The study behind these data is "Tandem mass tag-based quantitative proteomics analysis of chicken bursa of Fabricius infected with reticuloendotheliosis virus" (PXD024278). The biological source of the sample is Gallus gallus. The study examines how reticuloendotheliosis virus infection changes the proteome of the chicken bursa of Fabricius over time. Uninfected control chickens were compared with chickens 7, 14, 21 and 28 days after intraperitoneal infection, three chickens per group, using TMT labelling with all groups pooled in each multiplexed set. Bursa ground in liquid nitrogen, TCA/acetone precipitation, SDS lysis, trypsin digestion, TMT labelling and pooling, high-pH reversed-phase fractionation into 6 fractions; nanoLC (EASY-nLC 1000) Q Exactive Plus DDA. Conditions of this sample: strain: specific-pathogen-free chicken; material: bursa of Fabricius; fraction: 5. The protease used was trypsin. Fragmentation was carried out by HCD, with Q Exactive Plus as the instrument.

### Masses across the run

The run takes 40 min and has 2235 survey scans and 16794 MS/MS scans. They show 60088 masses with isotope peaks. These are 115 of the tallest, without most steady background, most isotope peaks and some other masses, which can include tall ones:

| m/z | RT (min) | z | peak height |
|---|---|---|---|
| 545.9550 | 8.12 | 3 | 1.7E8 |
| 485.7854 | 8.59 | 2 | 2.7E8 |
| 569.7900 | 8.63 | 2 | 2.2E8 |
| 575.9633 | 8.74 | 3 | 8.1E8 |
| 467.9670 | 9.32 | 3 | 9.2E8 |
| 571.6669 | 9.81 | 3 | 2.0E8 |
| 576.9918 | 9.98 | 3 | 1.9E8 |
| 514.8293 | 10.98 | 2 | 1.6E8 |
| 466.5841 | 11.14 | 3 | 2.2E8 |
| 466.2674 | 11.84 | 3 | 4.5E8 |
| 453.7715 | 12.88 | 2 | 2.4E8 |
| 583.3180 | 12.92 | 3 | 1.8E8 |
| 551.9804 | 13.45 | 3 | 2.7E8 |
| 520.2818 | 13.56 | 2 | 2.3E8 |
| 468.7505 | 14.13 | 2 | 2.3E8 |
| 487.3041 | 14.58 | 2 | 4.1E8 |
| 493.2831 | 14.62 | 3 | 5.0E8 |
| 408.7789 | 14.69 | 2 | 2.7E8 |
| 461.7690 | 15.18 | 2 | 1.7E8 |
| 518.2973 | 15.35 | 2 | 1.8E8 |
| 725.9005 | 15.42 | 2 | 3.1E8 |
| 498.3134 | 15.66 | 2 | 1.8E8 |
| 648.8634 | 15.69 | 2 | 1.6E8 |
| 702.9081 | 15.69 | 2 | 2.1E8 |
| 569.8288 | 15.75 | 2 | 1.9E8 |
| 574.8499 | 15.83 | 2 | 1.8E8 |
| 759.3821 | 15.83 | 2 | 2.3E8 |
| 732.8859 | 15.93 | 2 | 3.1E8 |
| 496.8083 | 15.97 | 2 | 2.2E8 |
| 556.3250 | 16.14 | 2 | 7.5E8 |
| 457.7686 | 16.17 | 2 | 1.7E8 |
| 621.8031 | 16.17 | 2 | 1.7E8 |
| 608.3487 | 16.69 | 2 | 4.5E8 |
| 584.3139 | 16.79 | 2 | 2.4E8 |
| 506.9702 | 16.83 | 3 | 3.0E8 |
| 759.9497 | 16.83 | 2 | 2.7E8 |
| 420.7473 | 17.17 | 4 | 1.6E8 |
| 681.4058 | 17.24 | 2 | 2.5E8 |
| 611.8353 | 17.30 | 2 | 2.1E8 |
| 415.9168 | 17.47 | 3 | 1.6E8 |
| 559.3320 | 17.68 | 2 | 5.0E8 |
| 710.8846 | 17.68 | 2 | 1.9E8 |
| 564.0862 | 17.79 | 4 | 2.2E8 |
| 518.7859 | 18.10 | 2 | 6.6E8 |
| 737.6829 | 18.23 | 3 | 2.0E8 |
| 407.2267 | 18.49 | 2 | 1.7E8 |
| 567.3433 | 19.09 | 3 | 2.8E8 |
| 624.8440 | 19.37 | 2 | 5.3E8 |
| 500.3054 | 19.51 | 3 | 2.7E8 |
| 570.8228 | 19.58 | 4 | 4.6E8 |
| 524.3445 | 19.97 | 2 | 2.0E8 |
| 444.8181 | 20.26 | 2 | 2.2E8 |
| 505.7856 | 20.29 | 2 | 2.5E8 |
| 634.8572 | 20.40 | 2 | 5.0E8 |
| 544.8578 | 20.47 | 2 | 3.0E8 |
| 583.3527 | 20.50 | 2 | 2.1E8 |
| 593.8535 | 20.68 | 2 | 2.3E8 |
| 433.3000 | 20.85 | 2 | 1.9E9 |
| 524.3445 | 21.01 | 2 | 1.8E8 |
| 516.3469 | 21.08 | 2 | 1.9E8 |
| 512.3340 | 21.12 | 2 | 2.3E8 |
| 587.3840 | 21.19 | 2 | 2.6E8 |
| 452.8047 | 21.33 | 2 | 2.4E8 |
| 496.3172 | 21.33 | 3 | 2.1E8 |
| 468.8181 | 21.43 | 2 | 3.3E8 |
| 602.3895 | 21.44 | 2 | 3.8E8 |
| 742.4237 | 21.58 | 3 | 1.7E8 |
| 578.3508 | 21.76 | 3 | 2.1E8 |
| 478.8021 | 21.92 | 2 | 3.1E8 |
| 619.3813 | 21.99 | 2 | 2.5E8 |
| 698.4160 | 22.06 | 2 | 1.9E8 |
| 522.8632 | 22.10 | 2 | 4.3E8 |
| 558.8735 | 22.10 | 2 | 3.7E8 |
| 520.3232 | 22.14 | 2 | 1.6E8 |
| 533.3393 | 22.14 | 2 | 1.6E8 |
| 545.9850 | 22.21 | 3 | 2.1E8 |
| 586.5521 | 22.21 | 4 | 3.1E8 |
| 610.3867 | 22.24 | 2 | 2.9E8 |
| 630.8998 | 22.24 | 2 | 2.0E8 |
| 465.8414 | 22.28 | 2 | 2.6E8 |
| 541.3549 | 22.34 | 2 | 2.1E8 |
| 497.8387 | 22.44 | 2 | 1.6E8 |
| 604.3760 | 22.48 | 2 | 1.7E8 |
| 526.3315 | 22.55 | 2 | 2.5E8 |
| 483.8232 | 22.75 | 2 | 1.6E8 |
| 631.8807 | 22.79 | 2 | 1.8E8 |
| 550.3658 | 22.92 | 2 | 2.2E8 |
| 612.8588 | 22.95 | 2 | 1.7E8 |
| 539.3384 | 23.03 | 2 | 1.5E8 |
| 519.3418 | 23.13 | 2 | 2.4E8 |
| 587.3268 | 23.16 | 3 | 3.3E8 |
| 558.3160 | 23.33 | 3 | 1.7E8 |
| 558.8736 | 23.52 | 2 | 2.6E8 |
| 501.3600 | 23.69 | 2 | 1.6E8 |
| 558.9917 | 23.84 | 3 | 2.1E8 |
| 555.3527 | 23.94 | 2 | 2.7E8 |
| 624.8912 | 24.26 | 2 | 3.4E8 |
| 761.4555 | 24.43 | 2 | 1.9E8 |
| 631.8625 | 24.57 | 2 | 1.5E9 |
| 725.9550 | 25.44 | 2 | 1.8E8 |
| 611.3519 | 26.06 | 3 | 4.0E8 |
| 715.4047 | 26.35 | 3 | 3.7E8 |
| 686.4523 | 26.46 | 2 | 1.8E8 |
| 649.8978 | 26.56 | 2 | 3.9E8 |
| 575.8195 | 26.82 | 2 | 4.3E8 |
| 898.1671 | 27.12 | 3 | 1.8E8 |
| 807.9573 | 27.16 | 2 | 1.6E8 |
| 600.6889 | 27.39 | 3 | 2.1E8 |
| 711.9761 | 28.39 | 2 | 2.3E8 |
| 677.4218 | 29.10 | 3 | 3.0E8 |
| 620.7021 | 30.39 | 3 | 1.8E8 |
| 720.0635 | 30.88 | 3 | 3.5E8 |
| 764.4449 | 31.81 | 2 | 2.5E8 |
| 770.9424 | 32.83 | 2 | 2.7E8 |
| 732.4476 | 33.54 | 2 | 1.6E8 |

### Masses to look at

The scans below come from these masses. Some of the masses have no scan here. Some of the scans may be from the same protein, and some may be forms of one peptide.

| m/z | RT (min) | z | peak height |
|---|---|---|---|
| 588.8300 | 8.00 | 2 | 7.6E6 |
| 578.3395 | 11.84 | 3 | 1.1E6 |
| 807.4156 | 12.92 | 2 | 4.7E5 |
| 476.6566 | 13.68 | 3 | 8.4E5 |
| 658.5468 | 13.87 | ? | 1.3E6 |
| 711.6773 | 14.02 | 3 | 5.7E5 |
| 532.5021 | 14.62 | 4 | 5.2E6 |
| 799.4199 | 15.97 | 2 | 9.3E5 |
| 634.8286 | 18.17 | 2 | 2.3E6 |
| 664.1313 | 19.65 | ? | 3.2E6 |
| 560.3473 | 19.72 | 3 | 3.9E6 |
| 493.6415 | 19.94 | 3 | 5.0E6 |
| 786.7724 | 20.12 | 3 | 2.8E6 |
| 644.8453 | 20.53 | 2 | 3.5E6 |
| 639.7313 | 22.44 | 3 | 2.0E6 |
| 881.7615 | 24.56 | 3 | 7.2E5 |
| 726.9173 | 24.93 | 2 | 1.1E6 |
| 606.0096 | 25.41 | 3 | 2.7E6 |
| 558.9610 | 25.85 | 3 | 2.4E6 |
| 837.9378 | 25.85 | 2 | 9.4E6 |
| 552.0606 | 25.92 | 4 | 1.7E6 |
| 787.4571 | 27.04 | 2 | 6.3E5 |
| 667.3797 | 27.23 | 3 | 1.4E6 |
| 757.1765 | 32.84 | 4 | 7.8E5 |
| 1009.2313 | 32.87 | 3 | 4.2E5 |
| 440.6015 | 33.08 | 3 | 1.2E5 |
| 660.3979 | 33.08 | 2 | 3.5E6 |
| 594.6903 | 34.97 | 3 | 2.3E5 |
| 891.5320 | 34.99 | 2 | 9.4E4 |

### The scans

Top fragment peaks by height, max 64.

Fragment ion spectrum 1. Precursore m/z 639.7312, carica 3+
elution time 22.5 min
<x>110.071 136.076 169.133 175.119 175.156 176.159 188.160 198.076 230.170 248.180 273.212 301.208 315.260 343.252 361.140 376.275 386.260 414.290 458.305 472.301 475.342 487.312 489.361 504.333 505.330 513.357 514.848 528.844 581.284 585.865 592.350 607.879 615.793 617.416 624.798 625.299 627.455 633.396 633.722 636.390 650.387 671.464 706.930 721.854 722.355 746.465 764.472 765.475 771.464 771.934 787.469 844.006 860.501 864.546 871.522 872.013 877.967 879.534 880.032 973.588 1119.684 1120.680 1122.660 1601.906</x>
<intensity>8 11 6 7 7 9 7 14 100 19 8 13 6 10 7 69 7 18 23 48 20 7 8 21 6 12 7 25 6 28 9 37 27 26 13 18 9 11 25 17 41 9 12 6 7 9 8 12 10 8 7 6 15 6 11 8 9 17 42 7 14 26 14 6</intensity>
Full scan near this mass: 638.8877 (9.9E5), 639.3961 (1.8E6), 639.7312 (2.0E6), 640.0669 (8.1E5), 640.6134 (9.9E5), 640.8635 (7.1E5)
Matched peaks:
y1 376.275
y2 504.333
y3 617.416
y4 746.465
y5 860.501
y6 973.588
y9++ 787.469
b1 343.252
b4++ 472.301
b5++ 528.844
b6++ 585.865
b7++ 650.387
b8++ 706.930
y2-NH3 487.312
a1 315.260
precursor-H2O+++ 633.396
precursor-NH3+++ 633.722
intact tag 230.170
Putative peptide: (tmt)-LK(tmt)NELNELQK(tmt) via the M+1 peak
Posterior probability: 0.99
Other contenders: none
Source protein: Unconventional myosin-Va (MYO5A, Q02440)

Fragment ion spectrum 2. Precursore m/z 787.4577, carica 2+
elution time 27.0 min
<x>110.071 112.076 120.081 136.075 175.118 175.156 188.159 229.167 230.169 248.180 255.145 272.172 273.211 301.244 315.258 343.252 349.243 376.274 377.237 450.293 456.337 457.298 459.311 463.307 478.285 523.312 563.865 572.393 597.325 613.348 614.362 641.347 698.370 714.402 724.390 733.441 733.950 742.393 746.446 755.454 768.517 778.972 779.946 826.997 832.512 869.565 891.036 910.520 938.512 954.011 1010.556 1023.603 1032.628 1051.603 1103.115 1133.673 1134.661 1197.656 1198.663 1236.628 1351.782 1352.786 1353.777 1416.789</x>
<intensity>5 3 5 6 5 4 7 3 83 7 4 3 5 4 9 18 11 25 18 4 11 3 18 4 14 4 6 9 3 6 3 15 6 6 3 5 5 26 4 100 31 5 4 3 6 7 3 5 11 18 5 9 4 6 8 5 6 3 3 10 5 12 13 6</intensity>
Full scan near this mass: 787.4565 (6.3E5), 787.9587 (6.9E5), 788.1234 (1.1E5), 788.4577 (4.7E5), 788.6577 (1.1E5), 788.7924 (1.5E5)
Matched peaks:
y1 376.274
y2 523.312
y5 832.512
b1 377.237
b2 478.285
b3 641.347
b4 742.393
b6 938.512
b7 1051.603
y2-CH4SO 459.311
y3-CH4SO 572.393
y5-CH4SO 768.517
y6-CH4SO 869.565
y7-CH4SO 1032.628
y8-CH4SO 1133.673
b4-H2O 724.390
a1 349.243
a2 450.293
a3 613.348
a4 714.402
a6 910.520
a7 1023.603
precursor-CH4SO++ 755.454
immonium F 120.081
immonium Y 136.075
intact tag 230.169
Putative peptide: (tmt)-FTYTPVIM(ox)K(tmt)
Posterior probability: 0.99
Other contenders: none
Source protein: Nuclear factor of activated T cells 3 (NFATC3, A0A1D5P8S9)

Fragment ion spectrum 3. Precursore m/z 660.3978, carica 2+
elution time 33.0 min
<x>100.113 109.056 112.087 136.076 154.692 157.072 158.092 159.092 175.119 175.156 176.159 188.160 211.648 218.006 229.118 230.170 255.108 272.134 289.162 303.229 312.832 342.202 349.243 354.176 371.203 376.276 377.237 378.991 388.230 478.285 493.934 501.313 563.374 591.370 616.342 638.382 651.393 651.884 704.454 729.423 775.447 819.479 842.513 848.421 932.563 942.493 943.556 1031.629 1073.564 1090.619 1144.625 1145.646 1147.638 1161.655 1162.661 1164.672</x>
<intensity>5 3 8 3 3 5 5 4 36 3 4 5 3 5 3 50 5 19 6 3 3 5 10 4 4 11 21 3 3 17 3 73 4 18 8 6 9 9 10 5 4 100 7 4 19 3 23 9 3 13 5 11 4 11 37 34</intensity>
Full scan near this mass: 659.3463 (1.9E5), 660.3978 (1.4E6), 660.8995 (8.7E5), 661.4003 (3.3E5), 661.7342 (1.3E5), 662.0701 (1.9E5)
Matched peaks:
y1 175.119
y2 289.162
y3 388.230
y4 501.313
y5 616.342
y6 729.423
y7 842.513
y8 943.556
b1 377.237
b2 478.285
b3 591.370
b4 704.454
b5 819.479
b6 932.563
b7 1031.629
y1-NH3 158.092
y2-NH3 272.134
y3-NH3 371.203
a1 349.243
a3 563.374
precursor-H2O++ 651.393
precursor-NH3++ 651.884
int. LD 229.118
int. LLD 342.202
immonium R-NH3 112.087
intact tag 230.170
Putative peptide: (tmt)-FTLLDIVNR
Posterior probability: 0.99
Other contenders: none
Source protein: Chondroitin sulfate proteoglycan 4 (CSPG4, A0A8V0ZIB9)

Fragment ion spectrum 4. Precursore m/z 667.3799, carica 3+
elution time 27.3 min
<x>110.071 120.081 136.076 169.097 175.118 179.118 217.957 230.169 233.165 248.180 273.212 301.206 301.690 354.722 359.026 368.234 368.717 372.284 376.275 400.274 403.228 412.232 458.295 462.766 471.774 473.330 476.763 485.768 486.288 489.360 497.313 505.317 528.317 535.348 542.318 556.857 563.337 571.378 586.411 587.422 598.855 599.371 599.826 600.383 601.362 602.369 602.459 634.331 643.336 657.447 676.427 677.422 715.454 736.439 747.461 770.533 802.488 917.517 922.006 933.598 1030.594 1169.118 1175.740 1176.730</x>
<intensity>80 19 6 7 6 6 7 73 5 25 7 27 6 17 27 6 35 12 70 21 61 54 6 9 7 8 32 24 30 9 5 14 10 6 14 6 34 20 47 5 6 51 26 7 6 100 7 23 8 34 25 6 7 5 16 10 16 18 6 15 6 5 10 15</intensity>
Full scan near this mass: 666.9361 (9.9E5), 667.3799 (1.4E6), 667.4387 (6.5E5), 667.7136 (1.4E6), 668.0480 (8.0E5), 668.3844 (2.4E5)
Matched peaks:
y1 376.275
y2 505.317
y3 602.369
y3++ 301.690
y4 715.454
y5 802.488
y6 917.517
y7 1030.594
b1 301.206
b3 486.288
b4 599.371
b5 736.439
b5++ 368.717
b6++ 412.232
b7++ 485.768
b8++ 542.318
b9++ 599.826
b10++ 643.336
b6-H2O++ 403.228
b7-H2O++ 476.763
b10-H2O++ 634.331
a1 273.212
a3 458.295
a4 571.378
immonium H 110.071
immonium F 120.081
intact tag 230.169
Putative peptide: (tmt)-AANIHSFIDSLPEK(tmt)
Posterior probability: 0.99
Other contenders: none
Source protein: ATP binding cassette subfamily B member 1 (ABCB1, A0A8V0XLR0)
Probable co-eluting peptide: (tmt)-AVYIAPLK(tmt), charge 2, m/z 666.94; its peaks: b2 400.274, y2 489.360, b3 563.337, y3 586.411, y4 657.447, b5 747.461, y5 770.533, y6 933.598

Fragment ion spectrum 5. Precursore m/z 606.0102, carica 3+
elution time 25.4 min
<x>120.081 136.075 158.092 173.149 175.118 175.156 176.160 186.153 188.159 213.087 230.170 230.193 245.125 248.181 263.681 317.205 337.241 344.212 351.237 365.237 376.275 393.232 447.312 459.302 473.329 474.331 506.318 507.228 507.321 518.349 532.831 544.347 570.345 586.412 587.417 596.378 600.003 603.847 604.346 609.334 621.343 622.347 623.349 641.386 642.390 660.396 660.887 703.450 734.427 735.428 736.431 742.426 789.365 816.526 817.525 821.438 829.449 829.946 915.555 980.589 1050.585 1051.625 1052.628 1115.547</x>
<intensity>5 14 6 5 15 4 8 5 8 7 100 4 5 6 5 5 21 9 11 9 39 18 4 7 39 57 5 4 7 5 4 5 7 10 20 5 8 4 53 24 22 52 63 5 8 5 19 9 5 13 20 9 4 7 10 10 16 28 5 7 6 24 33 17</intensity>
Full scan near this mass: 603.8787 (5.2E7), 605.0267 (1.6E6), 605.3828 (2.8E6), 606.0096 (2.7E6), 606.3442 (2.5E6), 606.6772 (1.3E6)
Matched peaks:
y1 175.118
y5 609.334
y9 1115.547
b1 344.212
b2++ 351.237
b6++ 604.346
b7++ 660.887
b8++ 742.426
y1-NH3 158.092
y2-NH3 245.125
precursor-H2O+++ 600.003
immonium F 120.081
immonium Y 136.075
intact tag 230.170
Putative peptide: (tmt)-NK(tmt)PFFDIYASR
Posterior probability: 0.99
Other contenders: none
Source protein: mRNA-capping enzyme (RNGTT, A0A1D5NU93)

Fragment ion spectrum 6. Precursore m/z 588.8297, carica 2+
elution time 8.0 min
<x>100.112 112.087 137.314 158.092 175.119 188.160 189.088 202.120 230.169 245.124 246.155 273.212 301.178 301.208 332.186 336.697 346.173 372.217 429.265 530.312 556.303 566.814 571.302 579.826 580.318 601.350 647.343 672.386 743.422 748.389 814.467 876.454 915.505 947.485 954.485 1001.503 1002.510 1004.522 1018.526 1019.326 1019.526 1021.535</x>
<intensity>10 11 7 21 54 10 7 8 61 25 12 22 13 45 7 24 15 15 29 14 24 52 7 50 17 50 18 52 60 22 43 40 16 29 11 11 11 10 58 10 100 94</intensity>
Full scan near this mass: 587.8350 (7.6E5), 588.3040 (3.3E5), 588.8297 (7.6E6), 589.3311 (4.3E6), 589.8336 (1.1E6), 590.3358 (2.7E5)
Matched peaks:
y1 175.119
y7 647.343
y8 748.389
y9 876.454
b1 301.208
b2 429.265
b3 530.312
b4 601.350
b5 672.386
b6 743.422
b7 814.467
b8 915.505
y1-NH3 158.092
y2-NH3 245.124
y3-NH3 346.173
a1 273.212
precursor-H2O++ 579.826
precursor-NH3++ 580.318
int. TS 189.088
immonium R-NH3 112.087
intact tag 230.169
Putative peptide: (tmt)-AQTAAAATSR
Posterior probability: 0.99
Other contenders: none
Source protein: Succinate dehydrogenase [ubiquinone] iron-sulfur subunit, mitochondrial (SDHB, Q9YHT2)

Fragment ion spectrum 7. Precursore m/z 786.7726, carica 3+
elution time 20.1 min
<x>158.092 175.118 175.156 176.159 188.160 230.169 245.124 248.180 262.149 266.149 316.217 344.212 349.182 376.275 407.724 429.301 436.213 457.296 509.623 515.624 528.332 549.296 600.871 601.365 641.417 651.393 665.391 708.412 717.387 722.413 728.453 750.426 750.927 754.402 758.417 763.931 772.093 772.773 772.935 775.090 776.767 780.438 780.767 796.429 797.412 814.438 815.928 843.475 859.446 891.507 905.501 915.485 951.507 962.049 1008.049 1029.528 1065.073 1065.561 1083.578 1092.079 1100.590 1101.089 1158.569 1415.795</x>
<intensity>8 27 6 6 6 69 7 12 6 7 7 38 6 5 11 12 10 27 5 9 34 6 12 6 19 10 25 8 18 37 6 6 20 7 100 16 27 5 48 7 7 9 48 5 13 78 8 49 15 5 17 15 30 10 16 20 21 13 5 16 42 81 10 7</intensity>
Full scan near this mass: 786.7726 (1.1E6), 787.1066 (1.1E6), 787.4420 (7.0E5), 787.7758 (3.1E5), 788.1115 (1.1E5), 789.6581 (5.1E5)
Matched peaks:
y1 175.118
y2 262.149
y3 349.182
y4 436.213
y5 549.296
y7 717.387
y8 814.438
y8++ 407.724
y9 915.485
y10 1029.528
y11 1158.569
y12++ 758.417
y13++ 815.928
y14++ 859.446
y16++ 951.507
y17++ 1008.049
b1 344.212
b2 457.296
b3 528.332
b4 641.417
b5 728.453
b6 843.475
b7++ 600.871
b8++ 665.391
b9++ 722.413
b10++ 772.935
b13++ 905.501
b14++ 962.049
y1-NH3 158.092
y2-NH3 245.124
y5-H2O++ 266.149
y8-H2O 796.429
y8-NH3 797.412
b10-H2O++ 763.931
a1 316.217
a2 429.301
precursor-H2O+++ 780.767
intact tag 230.169
Putative peptide: (tmt)-NLALSDK(tmt)ENTPPALSSSR
Posterior probability: 0.99
Other contenders: none
Source protein: Ribonucleoside-diphosphate reductase subunit M2 (RRM2, E1BXP4)

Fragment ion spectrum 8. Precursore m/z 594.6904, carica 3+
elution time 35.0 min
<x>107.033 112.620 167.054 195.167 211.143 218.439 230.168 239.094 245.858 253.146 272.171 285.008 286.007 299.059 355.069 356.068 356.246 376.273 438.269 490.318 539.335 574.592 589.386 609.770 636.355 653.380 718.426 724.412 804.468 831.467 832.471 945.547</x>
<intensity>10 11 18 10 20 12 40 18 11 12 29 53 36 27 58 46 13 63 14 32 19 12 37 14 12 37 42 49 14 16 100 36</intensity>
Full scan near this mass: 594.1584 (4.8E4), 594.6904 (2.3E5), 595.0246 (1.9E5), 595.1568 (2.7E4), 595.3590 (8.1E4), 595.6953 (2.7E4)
Matched peaks:
y1 376.273
y2 539.335
y3 653.380
y4 724.412
b2 490.318
b3 589.386
b4 718.426
b5 832.471
b6 945.547
y3-NH3 636.355
intact tag 230.168
Putative peptide: (tmt)-FLVENILANYK(tmt)
Posterior probability: 0.99
Other contenders: none
Source protein: Ras-related protein Rab (RAB32, A0A8V0XTJ4)

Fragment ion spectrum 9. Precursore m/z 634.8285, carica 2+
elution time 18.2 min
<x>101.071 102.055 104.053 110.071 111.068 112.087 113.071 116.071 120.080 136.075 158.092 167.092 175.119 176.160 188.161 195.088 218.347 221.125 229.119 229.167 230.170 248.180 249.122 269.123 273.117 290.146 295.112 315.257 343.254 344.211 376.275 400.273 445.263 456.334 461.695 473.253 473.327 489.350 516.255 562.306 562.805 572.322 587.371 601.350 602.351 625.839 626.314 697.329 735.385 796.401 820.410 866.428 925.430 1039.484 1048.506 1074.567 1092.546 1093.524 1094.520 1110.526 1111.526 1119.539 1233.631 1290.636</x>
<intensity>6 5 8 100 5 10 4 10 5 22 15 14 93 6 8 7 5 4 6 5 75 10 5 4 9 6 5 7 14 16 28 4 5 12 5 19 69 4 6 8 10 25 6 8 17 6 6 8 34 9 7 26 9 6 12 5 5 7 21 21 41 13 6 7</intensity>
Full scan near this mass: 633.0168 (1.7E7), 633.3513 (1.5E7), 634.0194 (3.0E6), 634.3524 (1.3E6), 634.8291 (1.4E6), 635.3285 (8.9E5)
Matched peaks:
y1 175.119
y2 290.146
y5 697.329
y6 796.401
y7 925.430
b1 344.211
b2 473.253
b3 572.322
b4 735.385
b5 866.428
b7 1094.520
y1-NH3 158.092
y2-NH3 273.117
y4-H2O 516.255
a2 445.263
precursor-NH3++ 626.314
immonium E 102.055
immonium M 104.053
immonium R-NH3 112.087
immonium Y 136.075
intact tag 230.170
Putative peptide: (tmt)-NEVYMIDR
Posterior probability: 0.99
Other contenders: none
Source protein: mRNA-capping enzyme (RNGTT, A0A1D5NU93)

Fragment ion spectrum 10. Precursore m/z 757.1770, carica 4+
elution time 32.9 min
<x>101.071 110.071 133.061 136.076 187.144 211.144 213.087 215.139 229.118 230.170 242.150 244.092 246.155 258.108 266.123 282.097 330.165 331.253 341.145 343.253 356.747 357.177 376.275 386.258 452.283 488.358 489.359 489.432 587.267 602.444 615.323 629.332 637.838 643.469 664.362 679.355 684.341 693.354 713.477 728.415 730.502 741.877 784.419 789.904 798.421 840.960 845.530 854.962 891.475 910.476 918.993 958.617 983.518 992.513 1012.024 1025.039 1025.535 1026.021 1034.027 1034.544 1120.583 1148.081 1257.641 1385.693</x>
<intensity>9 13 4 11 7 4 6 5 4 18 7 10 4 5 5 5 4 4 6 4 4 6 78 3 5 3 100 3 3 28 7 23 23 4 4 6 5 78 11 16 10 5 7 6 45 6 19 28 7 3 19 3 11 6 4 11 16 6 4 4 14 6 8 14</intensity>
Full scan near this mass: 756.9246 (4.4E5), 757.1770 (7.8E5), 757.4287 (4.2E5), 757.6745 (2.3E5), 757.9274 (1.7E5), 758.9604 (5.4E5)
Matched peaks:
y1 376.275
y2 489.359
y3 602.444
y4 730.502
y5 845.530
y6 958.617
b2 386.258
b5 728.415
b6 891.475
b7 992.513
b8 1120.583
b9 1257.641
b9++ 629.332
b10 1385.693
b10++ 693.354
b11++ 741.877
b12++ 798.421
b13++ 854.962
b14++ 918.993
b15++ 983.518
b16++ 1034.027
b18++ 1148.081
y4-NH3 713.477
b10-H2O++ 684.341
b12-NH3++ 789.904
b14-NH3++ 910.476
b16-H2O++ 1025.039
b16-NH3++ 1025.535
int. TL-CO 187.144
int. PL 211.144
int. TL 215.139
int. VE 229.118
int. LQ 242.150
int. EN 244.092
int. QE 258.108
int. QH 266.123
int. TLD 330.165
int. LDQ 357.177
int. QPLL 452.283
immonium Q 101.071
immonium H 110.071
immonium Y 136.076
intact tag 230.170
Putative peptide: (tmt)-GVENVYTQHQPLLQETLDQLIK(tmt) via the M+1 peak
Posterior probability: 0.99
Other contenders: none
Source protein: Vacuolar protein sorting-associated protein 45 (VPS45, A0A8V1AGN0)

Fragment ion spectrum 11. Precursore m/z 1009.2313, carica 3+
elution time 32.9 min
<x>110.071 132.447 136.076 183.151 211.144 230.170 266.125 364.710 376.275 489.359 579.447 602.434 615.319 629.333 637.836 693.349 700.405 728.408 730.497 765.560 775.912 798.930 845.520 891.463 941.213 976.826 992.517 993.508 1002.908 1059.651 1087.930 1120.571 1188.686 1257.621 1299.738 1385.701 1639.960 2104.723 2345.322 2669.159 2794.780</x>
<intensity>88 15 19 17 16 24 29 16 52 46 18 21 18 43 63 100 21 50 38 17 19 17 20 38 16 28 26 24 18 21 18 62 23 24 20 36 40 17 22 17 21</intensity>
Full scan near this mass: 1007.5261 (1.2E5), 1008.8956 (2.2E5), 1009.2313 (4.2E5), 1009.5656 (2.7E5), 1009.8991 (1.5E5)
Matched peaks:
y1 376.275
y2 489.359
y3 602.434
y4 730.497
y5 845.520
y7 1059.651
y8 1188.686
y12 1639.960
b5 728.408
b6 891.463
b7 992.517
b8 1120.571
b9 1257.621
b9++ 629.333
b10 1385.701
b10++ 693.349
y9-NH3 1299.738
precursor-H2O+++ 1002.908
int. PL 211.144
immonium H 110.071
immonium Y 136.076
intact tag 230.170
Putative peptide: (tmt)-GVENVYTQHQPLLQETLDQLIK(tmt) via the M+1 peak
Posterior probability: 0.99
Other contenders: none
Source protein: Vacuolar protein sorting-associated protein 45 (VPS45, A0A8V1AGN0)

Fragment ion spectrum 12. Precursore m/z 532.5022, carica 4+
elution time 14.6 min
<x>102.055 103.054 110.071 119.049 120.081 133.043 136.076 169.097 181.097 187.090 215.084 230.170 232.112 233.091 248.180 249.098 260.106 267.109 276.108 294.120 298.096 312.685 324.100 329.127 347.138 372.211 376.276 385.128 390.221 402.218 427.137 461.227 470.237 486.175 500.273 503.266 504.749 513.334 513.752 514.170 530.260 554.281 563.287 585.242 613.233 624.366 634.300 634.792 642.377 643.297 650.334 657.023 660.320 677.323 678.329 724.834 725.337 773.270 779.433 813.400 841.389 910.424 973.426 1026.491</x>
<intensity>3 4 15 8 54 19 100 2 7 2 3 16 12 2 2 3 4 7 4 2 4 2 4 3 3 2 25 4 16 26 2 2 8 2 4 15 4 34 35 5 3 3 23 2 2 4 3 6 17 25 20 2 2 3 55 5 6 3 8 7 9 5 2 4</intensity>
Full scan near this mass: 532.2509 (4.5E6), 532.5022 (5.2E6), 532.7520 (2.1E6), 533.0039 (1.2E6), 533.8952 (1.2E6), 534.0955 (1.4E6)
Matched peaks:
y1 376.276
y2 513.334
y3 642.377
y4 779.433
y4++ 390.221
y5++ 470.237
y6 1026.491
y6++ 513.752
y7++ 563.287
y8++ 643.297
y9++ 724.834
b2 402.218
b4 678.329
b5 841.389
y3-H2O 624.366
y3-H2O++ 312.685
y5-H2O++ 461.227
y6-H2O++ 504.749
y7-H2O++ 554.281
y8-H2O++ 634.300
y8-NH3++ 634.792
b4-H2O 660.320
a3 503.266
a4 650.334
a5 813.400
int. C(cam)V-CO 232.112
int. HE-H2O 249.098
int. C(cam)V 260.106
int. HE 267.109
int. C(cam)H 298.096
int. YC(cam) 324.100
int. C(cam)VS-H2O 329.127
int. C(cam)VS 347.138
int. SC(cam)H 385.128
int. C(cam)HE 427.137
int. SC(cam)HE 514.170
immonium E 102.055
immonium H 110.071
immonium F 120.081
immonium C(cam) 133.043
immonium Y 136.076
intact tag 230.170
y9++ iso1 725.337
Putative peptide: (tmt)-GDEFYC(cam)VSC(cam)HEHK(tmt) via the M+1 peak
Posterior probability: 0.99
Other contenders: none
Source protein: Four and a half LIM domains protein 1 (FHL1, A0A8V0YQA1)

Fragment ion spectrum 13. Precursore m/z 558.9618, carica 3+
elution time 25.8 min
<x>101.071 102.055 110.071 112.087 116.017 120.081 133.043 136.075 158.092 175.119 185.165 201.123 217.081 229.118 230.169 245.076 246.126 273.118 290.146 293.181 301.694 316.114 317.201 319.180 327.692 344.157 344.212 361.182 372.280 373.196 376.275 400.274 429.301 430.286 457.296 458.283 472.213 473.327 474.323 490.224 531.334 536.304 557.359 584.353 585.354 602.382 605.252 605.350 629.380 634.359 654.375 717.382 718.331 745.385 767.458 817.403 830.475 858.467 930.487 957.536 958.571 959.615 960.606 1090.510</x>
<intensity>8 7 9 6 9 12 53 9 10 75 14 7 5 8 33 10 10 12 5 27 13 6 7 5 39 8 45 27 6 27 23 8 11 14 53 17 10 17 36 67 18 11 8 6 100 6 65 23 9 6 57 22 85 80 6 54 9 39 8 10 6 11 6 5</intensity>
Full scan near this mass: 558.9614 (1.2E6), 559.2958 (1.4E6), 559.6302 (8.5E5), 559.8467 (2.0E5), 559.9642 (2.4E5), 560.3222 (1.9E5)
Matched peaks:
y1 175.119
y2 290.146
y3 361.182
y4 490.224
y5 605.252
y6 718.331
y7 817.403
y8 930.487
y9 1090.510
b1 344.212
b2 457.296
b3 585.354
b4 745.385
b5 858.467
b6 957.536
y1-NH3 158.092
y2-NH3 273.118
y3-NH3 344.157
y4-H2O 472.213
a2 429.301
a3 557.359
a5 830.475
int. ID-CO 201.123
int. DE-CO 217.081
int. ID 229.118
int. DE 245.076
int. DEA 316.114
immonium Q 101.071
immonium E 102.055
immonium R-NH3 112.087
immonium C(cam) 133.043
intact tag 230.169
Putative peptide: (tmt)-NLQC(cam)LVIDEADR
Posterior probability: 0.99
Other contenders: none
Source protein: ATP-dependent RNA helicase (DDX18, A0A8V0ZNU6)

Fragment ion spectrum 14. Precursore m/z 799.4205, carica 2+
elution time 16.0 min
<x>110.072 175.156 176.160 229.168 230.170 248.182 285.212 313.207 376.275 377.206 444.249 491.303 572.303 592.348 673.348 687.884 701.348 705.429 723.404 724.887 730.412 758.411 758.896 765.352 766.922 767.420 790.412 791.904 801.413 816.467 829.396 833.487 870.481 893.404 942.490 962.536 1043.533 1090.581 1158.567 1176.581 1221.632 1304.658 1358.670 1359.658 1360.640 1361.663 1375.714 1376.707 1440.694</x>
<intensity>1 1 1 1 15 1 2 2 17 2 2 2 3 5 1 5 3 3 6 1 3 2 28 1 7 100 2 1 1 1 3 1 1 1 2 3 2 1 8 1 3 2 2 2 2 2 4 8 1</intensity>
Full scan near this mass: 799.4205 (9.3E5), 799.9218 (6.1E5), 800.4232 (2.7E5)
Matched peaks:
y1 376.275
y2 491.303
y3 592.348
y4 705.429
y5 833.487
y6 962.536
y7 1090.581
y8 1221.632
b1 377.206
b4 765.352
b5 893.404
y5-NH3 816.467
b2-CH4SO 444.249
b3-CH4SO 572.303
b4-CH4SO 701.348
b6-CH4SO 942.490
b7-CH4SO 1043.533
b8-CH4SO 1158.567
precursor-CH4SO++ 767.420
precursor-H2O++ 790.412
intact tag 230.170
Putative peptide: (tmt)-M(ox)MQEQITDK(tmt)
Posterior probability: 0.99
Other contenders: none
Source protein: Pre-mRNA-splicing factor CWC22 homolog (CWC22, Q5ZKA3)

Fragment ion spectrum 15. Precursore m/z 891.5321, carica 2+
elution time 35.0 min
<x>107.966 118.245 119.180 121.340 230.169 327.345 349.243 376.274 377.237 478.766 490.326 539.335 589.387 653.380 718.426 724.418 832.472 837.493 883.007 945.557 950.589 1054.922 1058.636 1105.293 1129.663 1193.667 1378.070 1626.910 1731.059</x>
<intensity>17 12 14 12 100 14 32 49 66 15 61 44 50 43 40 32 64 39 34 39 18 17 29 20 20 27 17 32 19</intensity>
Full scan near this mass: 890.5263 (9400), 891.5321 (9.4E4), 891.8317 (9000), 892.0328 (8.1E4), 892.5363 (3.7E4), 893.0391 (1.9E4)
The same neutral mass as scan 8, at another charge and at about the same time. The peaks in common include that scan's b3, b4, b5, b6, y1, y2, y3 and y4.
Matched peaks:
y1 376.274
y2 539.335
y3 653.380
y4 724.418
y5 837.493
y6 950.589
y8 1193.667
b1 377.237
b2 490.326
b3 589.387
b4 718.426
b5 832.472
b6 945.557
b7 1058.636
b8 1129.663
a1 349.243
precursor-NH3++ 883.007
intact tag 230.169
Putative peptide: (tmt)-FLVENILANYK(tmt)
Posterior probability: 0.99
Other contenders: none
Source protein: Ras-related protein Rab (RAB32, A0A8V0XTJ4)

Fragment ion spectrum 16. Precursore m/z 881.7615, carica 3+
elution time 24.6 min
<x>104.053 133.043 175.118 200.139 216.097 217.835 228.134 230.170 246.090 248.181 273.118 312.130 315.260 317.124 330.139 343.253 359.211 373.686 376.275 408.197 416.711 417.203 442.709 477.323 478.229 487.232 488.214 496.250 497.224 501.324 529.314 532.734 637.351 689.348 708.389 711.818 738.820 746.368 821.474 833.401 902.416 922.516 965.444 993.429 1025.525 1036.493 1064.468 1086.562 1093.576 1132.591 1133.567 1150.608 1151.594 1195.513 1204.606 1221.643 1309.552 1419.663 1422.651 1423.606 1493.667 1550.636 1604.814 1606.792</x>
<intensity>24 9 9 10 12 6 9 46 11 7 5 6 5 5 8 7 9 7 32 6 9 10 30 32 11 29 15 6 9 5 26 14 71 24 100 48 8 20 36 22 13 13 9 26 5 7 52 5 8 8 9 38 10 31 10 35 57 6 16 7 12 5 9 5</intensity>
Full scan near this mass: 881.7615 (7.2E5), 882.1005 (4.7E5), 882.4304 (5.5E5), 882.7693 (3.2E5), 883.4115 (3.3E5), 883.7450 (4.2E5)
Matched peaks:
y1 376.275
y2 477.323
y3 637.351
y4 708.389
y5 821.474
y6 922.516
y8 1093.576
y9 1150.608
y10 1221.643
b1 359.211
b3 529.314
b4 689.348
b5 746.368
b6 833.401
b7 993.429
b8 1064.468
b9 1195.513
b10 1309.552
b11 1422.651
b12 1493.667
y9-H2O 1132.591
y9-NH3 1133.567
y10-NH3 1204.606
a3 501.324
int. NI-CO 200.139
int. NT 216.097
int. NI 228.134
int. MN 246.090
int. GNT 273.118
int. AMN 317.124
int. GGNT 330.139
immonium M 104.053
immonium C(cam) 133.043
intact tag 230.170
Putative peptide: (tmt)-EGIC(cam)GSC(cam)AMNIAGGNTLAC(cam)TK(tmt)
Posterior probability: 0.99
Other contenders: none
Source protein: Succinate dehydrogenase [ubiquinone] iron-sulfur subunit, mitochondrial (SDHB, Q9YHT2)

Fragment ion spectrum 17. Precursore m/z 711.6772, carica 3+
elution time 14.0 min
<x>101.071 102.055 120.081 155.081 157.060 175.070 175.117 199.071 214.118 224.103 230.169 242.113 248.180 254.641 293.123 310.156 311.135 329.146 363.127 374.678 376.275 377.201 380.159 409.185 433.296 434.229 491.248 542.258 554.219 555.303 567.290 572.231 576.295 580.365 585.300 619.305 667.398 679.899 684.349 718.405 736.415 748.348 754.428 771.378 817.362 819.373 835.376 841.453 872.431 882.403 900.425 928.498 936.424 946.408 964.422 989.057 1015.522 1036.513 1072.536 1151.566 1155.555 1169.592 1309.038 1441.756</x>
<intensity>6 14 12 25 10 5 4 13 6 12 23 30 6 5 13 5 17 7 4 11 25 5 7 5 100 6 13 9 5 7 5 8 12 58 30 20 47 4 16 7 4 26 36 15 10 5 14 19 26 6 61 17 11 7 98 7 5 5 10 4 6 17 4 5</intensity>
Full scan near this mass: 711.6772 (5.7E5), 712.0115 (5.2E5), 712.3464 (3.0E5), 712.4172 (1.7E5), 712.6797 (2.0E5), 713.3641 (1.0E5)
Matched peaks:
y1 376.275
y2 433.296
y3 580.365
y4 667.398
y5 754.428
y6 841.453
y7 928.498
y8 1015.522
y9 1072.536
y10 1169.592
y10++ 585.300
b1 377.201
b2 434.229
b3 491.248
b4 619.305
b5 748.348
b6 835.376
b7 964.422
y5-H2O 736.415
y10-H2O++ 576.295
b4-CH4SO 555.303
b5-CH4SO 684.349
b6-CH4SO 771.378
b6-H2O 817.362
b7-CH4SO 900.425
b7-H2O 946.408
a7 936.424
int. PG 155.081
int. SS-H2O 157.060
int. SS 175.070
int. PGS-H2O 224.103
int. PGS 242.113
int. PGSS 329.146
immonium Q 101.071
immonium E 102.055
immonium F 120.081
intact tag 230.169
Putative peptide: (tmt)-M(ox)GGQESEPGSSSSSFGK(tmt)
Posterior probability: 0.99
Other contenders: none
Source protein: mRNA-capping enzyme (RNGTT, A0A1D5NU93)

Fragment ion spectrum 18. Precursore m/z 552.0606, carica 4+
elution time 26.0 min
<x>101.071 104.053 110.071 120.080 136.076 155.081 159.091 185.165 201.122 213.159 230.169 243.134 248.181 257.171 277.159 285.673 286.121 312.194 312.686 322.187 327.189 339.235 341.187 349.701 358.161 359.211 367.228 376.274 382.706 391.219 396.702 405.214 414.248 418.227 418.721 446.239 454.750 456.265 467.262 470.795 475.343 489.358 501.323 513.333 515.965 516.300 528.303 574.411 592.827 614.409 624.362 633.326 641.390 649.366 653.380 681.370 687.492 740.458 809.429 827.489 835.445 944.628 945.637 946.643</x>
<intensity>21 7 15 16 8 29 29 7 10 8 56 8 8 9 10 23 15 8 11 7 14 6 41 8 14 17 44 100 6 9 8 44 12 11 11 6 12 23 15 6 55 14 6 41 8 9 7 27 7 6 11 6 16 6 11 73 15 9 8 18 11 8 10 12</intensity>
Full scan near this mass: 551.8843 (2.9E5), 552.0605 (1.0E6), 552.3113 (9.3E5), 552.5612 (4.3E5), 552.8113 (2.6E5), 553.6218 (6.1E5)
Matched peaks:
y1 376.274
y2 513.333
y2++ 257.171
y3 641.390
y4 740.458
y5 827.489
y5++ 414.248
y6++ 470.795
y7++ 528.303
y8++ 592.827
y9++ 649.366
b1 367.228
b2++ 277.159
b3 681.370
b3++ 341.187
b4 809.429
b4++ 405.214
b5++ 454.750
b8++ 633.326
y3-NH3 624.362
y3-NH3++ 312.686
b4-NH3++ 396.702
b5-NH3++ 446.239
a1 339.235
a3 653.380
int. VL-CO 185.165
int. IS 201.122
int. VL 213.159
int. LE 243.134
int. LED 358.161
immonium Q 101.071
immonium H 110.071
immonium W 159.091
intact tag 230.169
Putative peptide: (tmt)-HWQQVLEDISVQHK(tmt)
Posterior probability: 0.99
Other contenders: none
Source protein: Mediator of RNA polymerase II transcription subunit 28 (MED28, A0A8V0Y948)

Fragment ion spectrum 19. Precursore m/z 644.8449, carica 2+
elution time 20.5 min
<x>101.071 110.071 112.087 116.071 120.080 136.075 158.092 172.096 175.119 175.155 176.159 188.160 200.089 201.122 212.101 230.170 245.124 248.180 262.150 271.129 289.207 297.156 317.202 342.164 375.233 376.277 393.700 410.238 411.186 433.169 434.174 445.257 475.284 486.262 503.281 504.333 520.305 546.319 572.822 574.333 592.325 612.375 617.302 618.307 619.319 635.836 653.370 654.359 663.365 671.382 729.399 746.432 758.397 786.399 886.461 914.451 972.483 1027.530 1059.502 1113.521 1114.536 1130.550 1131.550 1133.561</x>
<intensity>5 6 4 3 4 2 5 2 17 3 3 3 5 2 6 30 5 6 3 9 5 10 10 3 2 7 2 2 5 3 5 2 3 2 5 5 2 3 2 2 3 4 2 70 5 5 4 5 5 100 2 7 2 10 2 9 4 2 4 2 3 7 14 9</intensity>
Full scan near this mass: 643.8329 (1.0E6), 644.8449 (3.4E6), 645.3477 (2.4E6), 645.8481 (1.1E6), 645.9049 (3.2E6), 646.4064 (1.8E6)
Matched peaks:
y1 175.119
y2 262.150
y3 375.233
y5 574.333
y6 671.382
y8 972.483
b1 317.202
b2 503.281
b3 618.307
b5 786.399
b6 914.451
b7 1027.530
y1-NH3 158.092
y2-NH3 245.124
y4-NH3 486.262
y6-H2O 653.370
y6-NH3 654.359
a1 289.207
a2 475.284
a5 758.397
a6 886.461
precursor-H2O++ 635.836
int. LS 201.122
int. PAQ 297.156
int. PAQL 410.238
immonium Q 101.071
immonium R-NH3 112.087
intact tag 230.170
Putative peptide: (tmt)-SWDPAQLSR
Posterior probability: 0.99
Other contenders: none
Source protein: Vacuolar protein sorting-associated protein 45 (VPS45, A0A8V1AGN0)

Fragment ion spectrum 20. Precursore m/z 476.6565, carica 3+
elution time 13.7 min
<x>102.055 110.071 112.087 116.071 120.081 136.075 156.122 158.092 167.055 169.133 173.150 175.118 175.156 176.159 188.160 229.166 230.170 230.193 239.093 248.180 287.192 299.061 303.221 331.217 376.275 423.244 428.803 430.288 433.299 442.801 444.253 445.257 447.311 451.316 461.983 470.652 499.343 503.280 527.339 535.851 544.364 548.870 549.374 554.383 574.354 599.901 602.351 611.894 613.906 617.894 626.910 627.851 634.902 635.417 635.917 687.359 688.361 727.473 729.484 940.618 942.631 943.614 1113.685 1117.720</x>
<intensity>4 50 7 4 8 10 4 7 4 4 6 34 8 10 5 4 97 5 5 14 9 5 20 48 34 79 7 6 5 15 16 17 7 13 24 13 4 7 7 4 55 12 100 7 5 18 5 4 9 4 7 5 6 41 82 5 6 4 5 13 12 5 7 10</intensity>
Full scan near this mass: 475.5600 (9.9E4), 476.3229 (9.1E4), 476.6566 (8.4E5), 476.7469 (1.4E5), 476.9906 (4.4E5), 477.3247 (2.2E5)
Matched peaks:
y1 376.275
y2 447.311
y3 544.364
y4++ 451.316
y6++ 549.374
b1 331.217
b3 527.339
b4++ 442.801
y2-NH3 430.288
a1 303.221
a3 499.343
precursor-H2O+++ 470.652
int. PVK(tmt) 554.383
intact tag 230.170
Putative peptide: (tmt)-TPVK(tmt)PAK(tmt)
Posterior probability: 0.99
Other contenders: none
Source protein: Unconventional myosin-Va (MYO5A, Q02440)

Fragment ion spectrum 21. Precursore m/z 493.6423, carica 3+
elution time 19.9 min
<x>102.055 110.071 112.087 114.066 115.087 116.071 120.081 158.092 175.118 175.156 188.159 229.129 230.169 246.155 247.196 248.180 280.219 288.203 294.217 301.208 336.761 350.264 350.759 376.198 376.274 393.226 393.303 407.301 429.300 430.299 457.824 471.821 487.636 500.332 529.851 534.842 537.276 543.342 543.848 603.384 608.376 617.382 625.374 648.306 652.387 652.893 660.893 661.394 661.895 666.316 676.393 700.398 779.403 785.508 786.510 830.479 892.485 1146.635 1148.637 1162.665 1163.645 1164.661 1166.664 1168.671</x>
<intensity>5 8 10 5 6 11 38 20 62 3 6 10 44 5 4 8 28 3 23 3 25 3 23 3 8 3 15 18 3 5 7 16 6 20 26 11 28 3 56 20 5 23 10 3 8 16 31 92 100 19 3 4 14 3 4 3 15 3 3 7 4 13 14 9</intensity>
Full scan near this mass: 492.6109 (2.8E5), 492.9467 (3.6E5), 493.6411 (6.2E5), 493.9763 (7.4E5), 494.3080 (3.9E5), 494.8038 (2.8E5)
Matched peaks:
y1 175.118
y2 246.155
y3 393.226
y5 537.276
y6 666.316
y7 779.403
y8 892.485
b1++ 294.217
b2++ 350.759
b3++ 407.301
b4++ 471.821
b5++ 500.332
b6++ 543.848
b7++ 617.382
y1-NH3 158.092
y2-NH3 229.129
y3-NH3 376.198
y6-H2O 648.306
b6-H2O++ 534.842
b7-H2O++ 608.376
precursor-H2O+++ 487.636
immonium E 102.055
immonium R-NH3 112.087
immonium F 120.081
intact tag 230.169
Putative peptide: (tmt)-K(tmt)LLEGSFAR
Posterior probability: 0.99
Other contenders: none
Source protein: mRNA-capping enzyme (RNGTT, A0A1D5NU93)

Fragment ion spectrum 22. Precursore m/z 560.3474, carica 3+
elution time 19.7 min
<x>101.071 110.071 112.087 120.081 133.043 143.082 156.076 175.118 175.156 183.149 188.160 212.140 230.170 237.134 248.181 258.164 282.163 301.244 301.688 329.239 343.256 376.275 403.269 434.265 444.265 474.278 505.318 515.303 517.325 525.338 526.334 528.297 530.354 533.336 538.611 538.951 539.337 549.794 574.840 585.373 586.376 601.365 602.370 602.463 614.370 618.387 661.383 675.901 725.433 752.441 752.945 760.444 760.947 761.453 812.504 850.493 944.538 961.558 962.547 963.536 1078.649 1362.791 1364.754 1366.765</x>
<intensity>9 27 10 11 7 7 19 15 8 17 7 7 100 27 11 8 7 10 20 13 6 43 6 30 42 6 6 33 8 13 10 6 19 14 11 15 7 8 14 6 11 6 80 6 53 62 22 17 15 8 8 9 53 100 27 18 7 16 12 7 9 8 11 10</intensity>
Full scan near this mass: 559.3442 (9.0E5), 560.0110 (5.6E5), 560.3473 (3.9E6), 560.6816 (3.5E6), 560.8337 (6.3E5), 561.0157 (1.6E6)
Matched peaks:
y1 376.275
y2 505.318
y3 602.370
y3++ 301.688
y5 812.504
y7++ 533.336
y9++ 618.387
y10++ 675.901
b1 329.239
b2 444.265
b3 515.303
b4 614.370
b6++ 434.265
b8++ 539.337
b6-NH3 850.493
b7-NH3++ 474.278
a1 301.244
a4 586.376
immonium R-NH3 112.087
intact tag 230.170
Putative peptide: (tmt)-VN(deam)AVPRPIPEK(tmt)
Posterior probability: 0.99
Other contenders: none
Source protein: Transmembrane 9 superfamily member (TM9SF3, A0A8V0ZCD6)

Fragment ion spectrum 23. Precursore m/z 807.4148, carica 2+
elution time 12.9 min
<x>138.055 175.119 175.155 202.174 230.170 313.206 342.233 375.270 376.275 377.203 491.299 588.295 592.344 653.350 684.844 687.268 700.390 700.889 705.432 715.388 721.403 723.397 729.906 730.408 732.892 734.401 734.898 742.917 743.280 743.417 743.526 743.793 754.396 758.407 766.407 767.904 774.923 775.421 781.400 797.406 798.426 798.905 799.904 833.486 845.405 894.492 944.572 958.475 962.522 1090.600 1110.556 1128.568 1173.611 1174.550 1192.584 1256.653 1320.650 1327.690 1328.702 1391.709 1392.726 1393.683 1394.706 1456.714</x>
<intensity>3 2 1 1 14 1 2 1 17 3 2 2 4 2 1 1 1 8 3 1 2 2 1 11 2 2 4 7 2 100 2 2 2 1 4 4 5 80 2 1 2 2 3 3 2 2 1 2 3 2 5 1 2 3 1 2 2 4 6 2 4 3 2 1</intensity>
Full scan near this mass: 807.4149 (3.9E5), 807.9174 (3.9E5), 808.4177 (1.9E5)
Against scan 14, this peptide measures about 15.99 Da heavier. Recurring here: that scan's b1, y1, y2, y3, y4, y5, y6 and y7.
Matched peaks:
y1 376.275
y2 491.299
y3 592.344
y4 705.432
y5 833.486
y6 962.522
y7 1090.600
b1 377.203
b3-CH4SO 588.295
b6-CH4SO 958.475
b8-CH4SO 1174.550
precursor-H2O++ 798.426
precursor-NH3++ 798.905
intact tag 230.170
Putative peptide: (tmt)-M(ox)M(ox)QEQITDK(tmt)
Posterior probability: 0.90
Other contenders: none
Source protein: Pre-mRNA-splicing factor CWC22 homolog (CWC22, Q5ZKA3)

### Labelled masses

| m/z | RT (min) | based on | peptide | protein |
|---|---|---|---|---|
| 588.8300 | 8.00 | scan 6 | (tmt)-AQTAAAATSR | SDHB |
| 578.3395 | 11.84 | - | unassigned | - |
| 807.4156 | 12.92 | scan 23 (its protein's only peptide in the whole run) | (tmt)-M(ox)M(ox)QEQITDK(tmt) | CWC22 (rests on one peptide) |
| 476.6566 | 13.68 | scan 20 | (tmt)-TPVK(tmt)PAK(tmt) | MYO5A |
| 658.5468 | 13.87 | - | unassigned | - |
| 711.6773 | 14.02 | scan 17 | (tmt)-M(ox)GGQESEPGSSSSSFGK(tmt) | RNGTT |
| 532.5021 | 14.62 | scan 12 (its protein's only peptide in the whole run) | (tmt)-GDEFYC(cam)VSC(cam)HEHK(tmt) via the M+1 peak | FHL1 (rests on one peptide) |
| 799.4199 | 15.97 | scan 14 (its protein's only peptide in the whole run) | (tmt)-M(ox)MQEQITDK(tmt) | CWC22 (rests on one peptide) |
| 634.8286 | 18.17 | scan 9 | (tmt)-NEVYMIDR | RNGTT |
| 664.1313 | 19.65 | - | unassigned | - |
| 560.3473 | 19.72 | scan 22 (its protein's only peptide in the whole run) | (tmt)-VN(deam)AVPRPIPEK(tmt) | TM9SF3 (rests on one peptide) |
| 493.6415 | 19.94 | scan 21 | (tmt)-K(tmt)LLEGSFAR | RNGTT |
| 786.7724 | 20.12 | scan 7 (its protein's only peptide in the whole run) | (tmt)-NLALSDK(tmt)ENTPPALSSSR | RRM2 (rests on one peptide) |
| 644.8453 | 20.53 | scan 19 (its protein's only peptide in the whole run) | (tmt)-SWDPAQLSR | VPS45 (rests on one peptide) |
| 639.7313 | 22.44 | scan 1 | (tmt)-LK(tmt)NELNELQK(tmt) via the M+1 peak | MYO5A |
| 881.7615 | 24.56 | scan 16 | (tmt)-EGIC(cam)GSC(cam)AMNIAGGNTLAC(cam)TK(tmt) | SDHB |
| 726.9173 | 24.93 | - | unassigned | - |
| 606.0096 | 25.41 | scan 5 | (tmt)-NK(tmt)PFFDIYASR | RNGTT |
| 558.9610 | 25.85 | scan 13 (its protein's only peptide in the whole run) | (tmt)-NLQC(cam)LVIDEADR | DDX18 (rests on one peptide) |
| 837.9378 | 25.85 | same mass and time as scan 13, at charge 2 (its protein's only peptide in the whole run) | (tmt)-NLQC(cam)LVIDEADR | DDX18 (rests on one peptide) |
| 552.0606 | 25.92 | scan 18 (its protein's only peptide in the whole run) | (tmt)-HWQQVLEDISVQHK(tmt) | MED28 (rests on one peptide) |
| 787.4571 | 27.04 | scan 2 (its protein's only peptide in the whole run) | (tmt)-FTYTPVIM(ox)K(tmt) | NFATC3 (rests on one peptide) |
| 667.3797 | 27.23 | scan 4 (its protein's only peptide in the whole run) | (tmt)-AANIHSFIDSLPEK(tmt) | ABCB1 (rests on one peptide) |
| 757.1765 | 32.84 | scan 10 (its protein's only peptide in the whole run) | (tmt)-GVENVYTQHQPLLQETLDQLIK(tmt) via the M+1 peak | VPS45 (rests on one peptide) |
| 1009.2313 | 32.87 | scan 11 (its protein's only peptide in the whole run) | (tmt)-GVENVYTQHQPLLQETLDQLIK(tmt) via the M+1 peak | VPS45 (rests on one peptide) |
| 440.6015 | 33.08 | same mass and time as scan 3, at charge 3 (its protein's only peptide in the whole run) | (tmt)-FTLLDIVNR | CSPG4 (rests on one peptide) |
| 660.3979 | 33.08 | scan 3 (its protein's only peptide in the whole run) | (tmt)-FTLLDIVNR | CSPG4 (rests on one peptide) |
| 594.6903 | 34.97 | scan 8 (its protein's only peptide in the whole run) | (tmt)-FLVENILANYK(tmt) | RAB32 (rests on one peptide) |
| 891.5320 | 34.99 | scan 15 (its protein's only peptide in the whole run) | (tmt)-FLVENILANYK(tmt) | RAB32 (rests on one peptide) |

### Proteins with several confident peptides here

- Scans 1 and 20: 2 peptides of Unconventional myosin-Va (MYO5A, Q02440). These scans cover residues 616-622 and 1219-1228 of its 1829 residues.
- Scans 5, 9, 17 and 21: 4 peptides of mRNA-capping enzyme (RNGTT, A0A1D5NU93). These scans cover residues 212-228, 316-323 and 420-439 of its 605 residues.
- Scans 6 and 16: 2 peptides of Succinate dehydrogenase [ubiquinone] iron-sulfur subunit, mitochondrial (SDHB, Q9YHT2). These scans cover residues 39-48 and 105-125 of its 290 residues.
- Scans 10, 11 and 19: 2 peptides of Vacuolar protein sorting-associated protein 45 (VPS45, A0A8V1AGN0). These scans cover residues 149-157 and 458-479 of its 570 residues.